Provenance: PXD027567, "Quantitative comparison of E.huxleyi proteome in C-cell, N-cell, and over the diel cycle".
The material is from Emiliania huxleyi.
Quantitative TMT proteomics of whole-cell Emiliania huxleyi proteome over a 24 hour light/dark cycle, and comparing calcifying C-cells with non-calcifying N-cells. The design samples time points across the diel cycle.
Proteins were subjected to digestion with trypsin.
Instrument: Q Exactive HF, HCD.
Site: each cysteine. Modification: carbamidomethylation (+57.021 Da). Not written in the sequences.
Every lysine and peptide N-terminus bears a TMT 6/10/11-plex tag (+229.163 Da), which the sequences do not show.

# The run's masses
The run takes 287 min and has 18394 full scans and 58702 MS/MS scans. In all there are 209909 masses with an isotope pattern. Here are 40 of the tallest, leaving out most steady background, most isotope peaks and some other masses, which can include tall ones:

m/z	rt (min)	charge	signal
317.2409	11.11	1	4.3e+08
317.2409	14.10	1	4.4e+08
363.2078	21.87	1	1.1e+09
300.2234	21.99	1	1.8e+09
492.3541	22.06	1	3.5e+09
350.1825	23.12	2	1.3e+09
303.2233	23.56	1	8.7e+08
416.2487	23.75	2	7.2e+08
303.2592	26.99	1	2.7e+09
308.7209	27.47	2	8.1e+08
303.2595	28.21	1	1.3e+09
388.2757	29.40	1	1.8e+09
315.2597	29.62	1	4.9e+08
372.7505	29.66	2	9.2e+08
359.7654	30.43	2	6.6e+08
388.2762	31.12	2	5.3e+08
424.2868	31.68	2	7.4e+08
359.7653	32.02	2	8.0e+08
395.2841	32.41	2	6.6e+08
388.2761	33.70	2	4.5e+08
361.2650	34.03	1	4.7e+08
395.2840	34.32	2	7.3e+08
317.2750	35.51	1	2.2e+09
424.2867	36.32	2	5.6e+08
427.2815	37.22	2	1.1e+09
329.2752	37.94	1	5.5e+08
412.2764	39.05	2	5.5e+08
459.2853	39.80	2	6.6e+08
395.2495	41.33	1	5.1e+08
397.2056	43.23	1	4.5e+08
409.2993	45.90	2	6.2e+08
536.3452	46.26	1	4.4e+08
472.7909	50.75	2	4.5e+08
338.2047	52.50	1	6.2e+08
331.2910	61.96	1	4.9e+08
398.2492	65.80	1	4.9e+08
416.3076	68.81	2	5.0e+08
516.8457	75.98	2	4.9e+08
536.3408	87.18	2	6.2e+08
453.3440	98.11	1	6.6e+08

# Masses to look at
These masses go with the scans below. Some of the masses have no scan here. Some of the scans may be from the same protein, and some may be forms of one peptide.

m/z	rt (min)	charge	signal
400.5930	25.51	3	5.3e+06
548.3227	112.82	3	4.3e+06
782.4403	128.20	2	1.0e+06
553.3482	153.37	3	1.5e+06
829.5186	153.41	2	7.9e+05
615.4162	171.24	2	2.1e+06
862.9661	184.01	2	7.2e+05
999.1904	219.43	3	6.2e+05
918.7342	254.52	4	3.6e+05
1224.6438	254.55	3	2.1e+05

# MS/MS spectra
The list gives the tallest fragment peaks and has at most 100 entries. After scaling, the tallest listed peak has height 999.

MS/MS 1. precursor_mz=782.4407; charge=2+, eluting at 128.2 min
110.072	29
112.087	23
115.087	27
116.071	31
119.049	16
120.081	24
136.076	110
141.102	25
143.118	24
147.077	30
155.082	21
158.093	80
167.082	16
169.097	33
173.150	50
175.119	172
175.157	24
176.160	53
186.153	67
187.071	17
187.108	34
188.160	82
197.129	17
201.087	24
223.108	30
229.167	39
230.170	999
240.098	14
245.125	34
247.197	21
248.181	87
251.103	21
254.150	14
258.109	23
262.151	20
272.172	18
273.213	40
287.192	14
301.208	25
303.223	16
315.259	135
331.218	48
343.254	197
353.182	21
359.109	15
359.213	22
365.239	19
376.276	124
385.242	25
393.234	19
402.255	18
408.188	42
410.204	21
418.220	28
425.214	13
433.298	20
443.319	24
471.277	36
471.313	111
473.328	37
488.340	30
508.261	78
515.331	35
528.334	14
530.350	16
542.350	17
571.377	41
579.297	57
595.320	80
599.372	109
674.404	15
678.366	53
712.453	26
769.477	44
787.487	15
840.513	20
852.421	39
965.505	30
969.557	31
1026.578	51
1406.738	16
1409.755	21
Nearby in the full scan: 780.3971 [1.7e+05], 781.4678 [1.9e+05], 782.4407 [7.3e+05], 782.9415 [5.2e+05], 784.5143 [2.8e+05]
Proposed sequence: LQQLGAEGIYSR
Probability: 0.99
What each peak is: 112.087: Imm-R-NH3, 136.076: Imm-Y, 158.093: y1-NH3, 175.119: y1, 230.170: cleaved tag, 240.098: GAE-H2O internal, 245.125: y2-NH3, 258.109: GAE internal, 262.151: y2, 315.259: a1, 343.254: b1, 408.188: y3-NH3, 425.214: y3, 443.319: a2, 471.313: b2, 571.377: a3, 595.320: y5, 599.372: b3, 712.453: b4, 769.477: b5, 840.513: b6, 852.421: y8, 965.505: y9, 969.557: b7, 1026.578: b8

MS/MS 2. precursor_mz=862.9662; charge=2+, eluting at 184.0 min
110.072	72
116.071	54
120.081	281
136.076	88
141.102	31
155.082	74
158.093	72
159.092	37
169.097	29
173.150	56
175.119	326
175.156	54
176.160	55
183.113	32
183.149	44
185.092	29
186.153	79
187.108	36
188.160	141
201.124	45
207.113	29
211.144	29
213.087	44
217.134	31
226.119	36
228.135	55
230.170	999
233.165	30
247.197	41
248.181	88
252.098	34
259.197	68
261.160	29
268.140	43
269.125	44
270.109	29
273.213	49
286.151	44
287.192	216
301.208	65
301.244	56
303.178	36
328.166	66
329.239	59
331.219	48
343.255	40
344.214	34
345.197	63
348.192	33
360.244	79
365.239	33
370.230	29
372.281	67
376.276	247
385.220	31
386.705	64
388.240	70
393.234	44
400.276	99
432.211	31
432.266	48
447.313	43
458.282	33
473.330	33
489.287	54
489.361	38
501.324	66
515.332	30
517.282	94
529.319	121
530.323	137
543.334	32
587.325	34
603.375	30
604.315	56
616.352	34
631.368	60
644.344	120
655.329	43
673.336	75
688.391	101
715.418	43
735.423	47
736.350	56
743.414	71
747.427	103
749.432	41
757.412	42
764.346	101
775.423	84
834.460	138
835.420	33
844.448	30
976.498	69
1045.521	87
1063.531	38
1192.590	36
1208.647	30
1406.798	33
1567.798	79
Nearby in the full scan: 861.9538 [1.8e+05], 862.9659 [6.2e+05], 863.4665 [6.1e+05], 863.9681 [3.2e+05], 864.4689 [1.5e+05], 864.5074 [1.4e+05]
Proposed sequence: no reliable match

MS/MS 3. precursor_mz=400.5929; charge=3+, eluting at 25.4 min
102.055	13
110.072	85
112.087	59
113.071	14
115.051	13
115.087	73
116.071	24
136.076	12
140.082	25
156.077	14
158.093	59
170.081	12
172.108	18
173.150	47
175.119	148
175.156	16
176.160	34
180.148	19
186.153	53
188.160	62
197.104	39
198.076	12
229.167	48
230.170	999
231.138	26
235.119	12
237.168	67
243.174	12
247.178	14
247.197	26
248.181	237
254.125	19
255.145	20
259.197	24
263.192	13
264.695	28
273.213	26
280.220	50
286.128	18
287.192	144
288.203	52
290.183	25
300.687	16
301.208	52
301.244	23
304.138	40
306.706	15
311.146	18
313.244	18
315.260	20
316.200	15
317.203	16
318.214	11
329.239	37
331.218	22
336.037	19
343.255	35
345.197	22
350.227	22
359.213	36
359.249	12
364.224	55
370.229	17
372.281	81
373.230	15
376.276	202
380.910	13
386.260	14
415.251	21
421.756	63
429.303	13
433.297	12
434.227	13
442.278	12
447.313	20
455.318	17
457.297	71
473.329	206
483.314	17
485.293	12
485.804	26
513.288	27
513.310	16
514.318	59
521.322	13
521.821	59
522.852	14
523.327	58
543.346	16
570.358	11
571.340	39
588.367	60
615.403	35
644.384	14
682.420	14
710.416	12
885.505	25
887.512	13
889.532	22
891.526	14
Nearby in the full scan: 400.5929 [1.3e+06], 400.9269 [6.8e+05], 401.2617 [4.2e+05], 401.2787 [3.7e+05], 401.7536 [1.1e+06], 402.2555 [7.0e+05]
Proposed sequence: VGQGRPK
Probability: 0.80
What each peak is: 112.087: Imm-R-NH3, 230.170: cleaved tag, 237.168: y2 2+, 301.244: a1, 306.706: y3-NH3 2+, 329.239: b1, 359.249: y1-NH3, 364.224: b5 2+, 376.276: y1, 386.260: b2, 455.318: y2-H2O, 473.329: y2, 514.318: b3, 543.346: a4, 571.340: b4, 710.416: b5-NH3

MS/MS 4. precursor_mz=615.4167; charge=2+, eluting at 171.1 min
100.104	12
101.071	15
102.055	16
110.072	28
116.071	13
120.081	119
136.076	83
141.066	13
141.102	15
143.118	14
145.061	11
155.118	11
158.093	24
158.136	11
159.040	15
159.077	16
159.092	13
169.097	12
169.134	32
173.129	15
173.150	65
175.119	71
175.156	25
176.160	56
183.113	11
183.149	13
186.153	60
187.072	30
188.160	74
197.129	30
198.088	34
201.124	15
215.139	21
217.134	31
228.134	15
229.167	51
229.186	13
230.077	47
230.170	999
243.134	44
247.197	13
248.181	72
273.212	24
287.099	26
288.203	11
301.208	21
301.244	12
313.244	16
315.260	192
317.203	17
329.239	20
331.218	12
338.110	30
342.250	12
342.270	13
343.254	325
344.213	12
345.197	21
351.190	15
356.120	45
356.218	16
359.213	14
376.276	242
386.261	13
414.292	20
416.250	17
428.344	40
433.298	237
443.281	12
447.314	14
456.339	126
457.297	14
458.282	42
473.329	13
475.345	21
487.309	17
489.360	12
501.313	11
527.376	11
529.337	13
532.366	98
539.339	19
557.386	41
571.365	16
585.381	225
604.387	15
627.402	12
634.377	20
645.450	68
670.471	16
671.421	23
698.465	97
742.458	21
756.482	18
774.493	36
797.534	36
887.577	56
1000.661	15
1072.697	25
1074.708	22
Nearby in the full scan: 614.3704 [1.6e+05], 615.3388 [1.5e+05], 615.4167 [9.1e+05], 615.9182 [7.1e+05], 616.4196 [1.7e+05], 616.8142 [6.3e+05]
Proposed sequence: LIELVGK
Probability: 0.99
What each peak is: 102.055: Imm-E, 230.170: cleaved tag, 315.260: a1, 343.254: b1, 356.218: IEL internal, 376.276: y1, 428.344: a2, 433.298: y2, 456.339: b2, 532.366: y3, 557.386: a3, 585.381: b3, 645.450: y4, 670.471: a4, 698.465: b4, 756.482: y5-H2O, 774.493: y5, 797.534: b5, 887.577: y6

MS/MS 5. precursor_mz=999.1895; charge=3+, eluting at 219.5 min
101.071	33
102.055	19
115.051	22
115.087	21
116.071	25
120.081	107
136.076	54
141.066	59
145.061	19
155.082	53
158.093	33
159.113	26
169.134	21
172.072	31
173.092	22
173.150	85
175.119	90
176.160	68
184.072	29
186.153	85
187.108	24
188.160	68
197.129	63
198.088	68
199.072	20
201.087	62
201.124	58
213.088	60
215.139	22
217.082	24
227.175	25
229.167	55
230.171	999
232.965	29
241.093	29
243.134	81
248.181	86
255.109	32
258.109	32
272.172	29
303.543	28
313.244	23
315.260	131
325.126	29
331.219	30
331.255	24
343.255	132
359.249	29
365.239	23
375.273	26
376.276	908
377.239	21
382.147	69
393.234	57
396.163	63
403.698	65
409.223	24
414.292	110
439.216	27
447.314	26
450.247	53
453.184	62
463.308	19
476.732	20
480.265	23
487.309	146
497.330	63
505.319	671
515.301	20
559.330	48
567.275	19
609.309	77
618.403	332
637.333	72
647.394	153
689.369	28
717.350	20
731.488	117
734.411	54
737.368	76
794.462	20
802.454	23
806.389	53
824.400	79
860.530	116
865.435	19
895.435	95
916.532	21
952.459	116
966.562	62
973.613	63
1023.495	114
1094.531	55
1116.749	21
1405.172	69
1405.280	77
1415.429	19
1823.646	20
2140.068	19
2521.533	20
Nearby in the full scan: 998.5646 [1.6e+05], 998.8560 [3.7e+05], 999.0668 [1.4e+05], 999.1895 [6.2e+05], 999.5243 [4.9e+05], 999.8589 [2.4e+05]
Proposed sequence: YSEQSAGAAGGGGGGGAEAGSLLELLEK selected as M+1
Probability: 0.99
What each peak is: 101.071: Imm-Q, 102.055: Imm-E, 115.051: GG internal, 136.076: Imm-Y, 145.061: GS internal, 172.072: GGG internal, 173.092: AE-CO internal, 199.072: SE-H2O internal, 201.087: AE internal, 201.124: SL internal, 215.139: LE-CO internal, 217.082: SE internal, 227.175: LL internal, 230.171: cleaved tag, 243.134: LE internal, 258.109: EQ internal, 359.249: y1-NH3, 365.239: a1, 376.276: y1, 393.234: b1, 480.265: b2, 487.309: y6 2+, 505.319: y2, 609.309: b3, 618.403: y3, 731.488: y4, 737.368: b4, 806.389: b5-H2O, 824.400: b5, 860.530: y5, 895.435: b6, 952.459: b7, 973.613: y6, 1023.495: b8, 1094.531: b9

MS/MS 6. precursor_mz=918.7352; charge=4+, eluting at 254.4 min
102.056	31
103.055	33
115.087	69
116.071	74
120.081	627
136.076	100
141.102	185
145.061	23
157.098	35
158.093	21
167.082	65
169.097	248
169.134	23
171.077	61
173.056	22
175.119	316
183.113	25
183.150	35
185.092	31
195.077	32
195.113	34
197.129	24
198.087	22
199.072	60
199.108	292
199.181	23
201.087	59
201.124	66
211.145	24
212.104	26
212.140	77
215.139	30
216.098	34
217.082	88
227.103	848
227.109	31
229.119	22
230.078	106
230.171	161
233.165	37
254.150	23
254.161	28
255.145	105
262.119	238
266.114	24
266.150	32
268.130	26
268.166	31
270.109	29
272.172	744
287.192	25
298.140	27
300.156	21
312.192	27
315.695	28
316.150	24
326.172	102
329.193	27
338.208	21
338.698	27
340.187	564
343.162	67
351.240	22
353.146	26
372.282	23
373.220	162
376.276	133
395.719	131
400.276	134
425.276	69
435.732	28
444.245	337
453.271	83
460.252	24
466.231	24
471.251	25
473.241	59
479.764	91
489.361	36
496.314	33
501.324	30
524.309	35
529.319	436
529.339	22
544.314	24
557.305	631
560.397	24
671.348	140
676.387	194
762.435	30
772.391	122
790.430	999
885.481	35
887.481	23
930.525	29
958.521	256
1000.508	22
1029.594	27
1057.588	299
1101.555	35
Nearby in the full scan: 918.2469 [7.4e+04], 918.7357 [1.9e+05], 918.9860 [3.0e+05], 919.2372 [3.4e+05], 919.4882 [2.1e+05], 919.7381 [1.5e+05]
Proposed sequence: GLEFNPAVPELLASGAAESEVFITDLTNPSTPR
Probability: 0.99
What each peak is: 102.056: Imm-E, 120.081: Imm-F, 141.102: PA-CO internal, 145.061: SG internal, 157.098: PS-CO internal, 158.093: y1-NH3, 167.082: PS-H2O internal, 169.097: PA internal, 169.134: VP-CO internal, 175.119: y1, 185.092: PS internal, 197.129: VP internal, 198.087: TN-H2O internal, 199.072: ES-H2O internal, 199.108: TP internal, 201.087: AE internal, 201.124: EV-CO internal, 212.104: NP internal, 215.139: IT internal, 216.098: TN internal, 217.082: ES internal, 227.103: PE internal, 229.119: EV internal, 230.171: cleaved tag, 254.161: y2-H2O, 255.145: y2-NH3, 262.119: FN internal, 268.166: PAV internal, 272.172: y2, 287.192: b1, 298.140: SEV-H2O internal, 316.150: SEV internal, 326.172: VPE internal, 340.187: PEL internal, 372.282: a2, 373.220: y3, 400.276: b2, 453.271: PELL internal, 460.252: y4, 501.324: a3, 524.309: PELLA internal, 529.319: b3, 557.305: y5, 671.348: y6, 676.387: b4, 762.435: a5, 772.391: y7, 790.430: b5, 885.481: y8, 887.481: b6, 930.525: a7, 958.521: b7, 1000.508: y9, 1029.594: a8, 1057.588: b8, 1101.555: y10

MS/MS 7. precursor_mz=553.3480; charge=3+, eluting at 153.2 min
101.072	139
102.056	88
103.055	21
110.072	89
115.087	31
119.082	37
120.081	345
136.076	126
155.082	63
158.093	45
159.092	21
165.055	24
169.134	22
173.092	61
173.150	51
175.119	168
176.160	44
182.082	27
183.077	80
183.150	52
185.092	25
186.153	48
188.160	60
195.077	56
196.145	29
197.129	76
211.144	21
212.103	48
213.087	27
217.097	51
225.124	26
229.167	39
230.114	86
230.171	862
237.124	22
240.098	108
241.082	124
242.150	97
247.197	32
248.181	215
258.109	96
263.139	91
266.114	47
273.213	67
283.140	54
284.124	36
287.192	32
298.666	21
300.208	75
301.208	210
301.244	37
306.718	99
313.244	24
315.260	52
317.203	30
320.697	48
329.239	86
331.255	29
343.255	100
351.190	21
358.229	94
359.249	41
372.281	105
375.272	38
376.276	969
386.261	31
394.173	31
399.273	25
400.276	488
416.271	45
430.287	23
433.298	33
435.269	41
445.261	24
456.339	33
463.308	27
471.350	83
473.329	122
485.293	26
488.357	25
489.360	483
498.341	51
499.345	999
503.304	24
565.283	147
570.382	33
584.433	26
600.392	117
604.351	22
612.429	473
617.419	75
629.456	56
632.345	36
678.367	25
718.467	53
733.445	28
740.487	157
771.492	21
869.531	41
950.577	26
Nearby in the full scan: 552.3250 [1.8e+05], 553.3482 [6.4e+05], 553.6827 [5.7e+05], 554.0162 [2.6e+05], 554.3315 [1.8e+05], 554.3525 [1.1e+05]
Proposed sequence: AVVLQEATQIK
Probability: 0.99
What each peak is: 101.072: Imm-Q, 102.056: Imm-E, 155.082: AT-H2O internal, 173.092: AT internal, 212.103: TQ-H2O internal, 230.114: TQ internal, 230.171: cleaved tag, 240.098: QE-H2O internal, 242.150: LQ internal, 258.109: QE internal, 273.213: a1, 301.208: b1, 359.249: y1-NH3, 372.281: a2, 376.276: y1, 400.276: b2, 471.350: a3, 489.360: y2, 499.345: b3, 584.433: a4, 600.392: y3-NH3, 612.429: b4, 617.419: y3, 718.467: y4, 740.487: b5, 771.492: y5-H2O, 869.531: b6

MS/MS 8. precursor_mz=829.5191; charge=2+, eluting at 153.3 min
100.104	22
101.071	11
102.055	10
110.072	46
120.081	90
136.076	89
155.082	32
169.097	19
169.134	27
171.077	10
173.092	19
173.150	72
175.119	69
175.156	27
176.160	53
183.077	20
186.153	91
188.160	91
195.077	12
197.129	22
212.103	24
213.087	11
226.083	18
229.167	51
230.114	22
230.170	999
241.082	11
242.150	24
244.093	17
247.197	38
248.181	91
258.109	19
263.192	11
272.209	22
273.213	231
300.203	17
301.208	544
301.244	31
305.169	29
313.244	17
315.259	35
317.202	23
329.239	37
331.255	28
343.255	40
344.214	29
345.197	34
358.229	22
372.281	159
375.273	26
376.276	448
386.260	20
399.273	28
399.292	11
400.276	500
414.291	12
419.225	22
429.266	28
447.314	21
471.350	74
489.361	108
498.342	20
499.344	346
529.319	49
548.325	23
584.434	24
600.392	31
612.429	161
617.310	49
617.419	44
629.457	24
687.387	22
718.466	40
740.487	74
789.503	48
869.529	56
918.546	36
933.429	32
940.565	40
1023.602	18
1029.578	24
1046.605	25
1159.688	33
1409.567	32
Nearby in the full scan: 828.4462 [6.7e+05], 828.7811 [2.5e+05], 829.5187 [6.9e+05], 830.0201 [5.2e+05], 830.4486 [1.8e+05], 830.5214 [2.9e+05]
The same neutral mass as scan 7, at another charge and at about the same time. Recurring here: that scan's b3, b4, b5, b6, y1, y2, y3 and y4.
Proposed sequence: AVVLQEATQIK
Probability: 0.99
What each peak is: 101.071: Imm-Q, 102.055: Imm-E, 155.082: AT-H2O internal, 173.092: AT internal, 212.103: TQ-H2O internal, 230.114: TQ internal, 230.170: cleaved tag, 242.150: LQ internal, 258.109: QE internal, 273.213: a1, 301.208: b1, 372.281: a2, 376.276: y1, 400.276: b2, 471.350: a3, 489.361: y2, 499.344: b3, 584.434: a4, 600.392: y3-NH3, 612.429: b4, 617.419: y3, 718.466: y4, 740.487: b5, 789.503: y5, 869.529: b6, 918.546: y6, 940.565: b7, 1023.602: b8-H2O, 1029.578: y7-NH3, 1046.605: y7, 1159.688: y8

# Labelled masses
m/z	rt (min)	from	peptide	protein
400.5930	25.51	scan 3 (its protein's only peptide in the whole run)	VGQGRPK (uncertain)	Uncharacterized protein (R1EYN3), if the peptide is right (rests on one peptide)
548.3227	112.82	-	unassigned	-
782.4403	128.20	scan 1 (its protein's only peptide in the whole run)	LQQLGAEGIYSR	GST N-terminal domain-containing protein (A0A6U8PJZ0) (rests on one peptide)
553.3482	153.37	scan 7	AVVLQEATQIK	SEC31
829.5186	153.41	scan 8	AVVLQEATQIK	SEC31
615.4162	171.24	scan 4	LIELVGK	SEC31
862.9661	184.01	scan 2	unassigned	-
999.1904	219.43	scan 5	YSEQSAGAAGGGGGGGAEAGSLLELLEK selected as M+1	SEC31
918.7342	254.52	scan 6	GLEFNPAVPELLASGAAESEVFITDLTNPSTPR	SEC31
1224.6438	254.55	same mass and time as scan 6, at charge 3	GLEFNPAVPELLASGAAESEVFITDLTNPSTPR	SEC31

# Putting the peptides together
- Scans 4, 5, 6, 7 and 8: 4 peptides of Secretory protein 31 (SEC31, R1DJT7). These scans cover residues 127-159, 699-737 and 1154-1160 of its 1166 residues.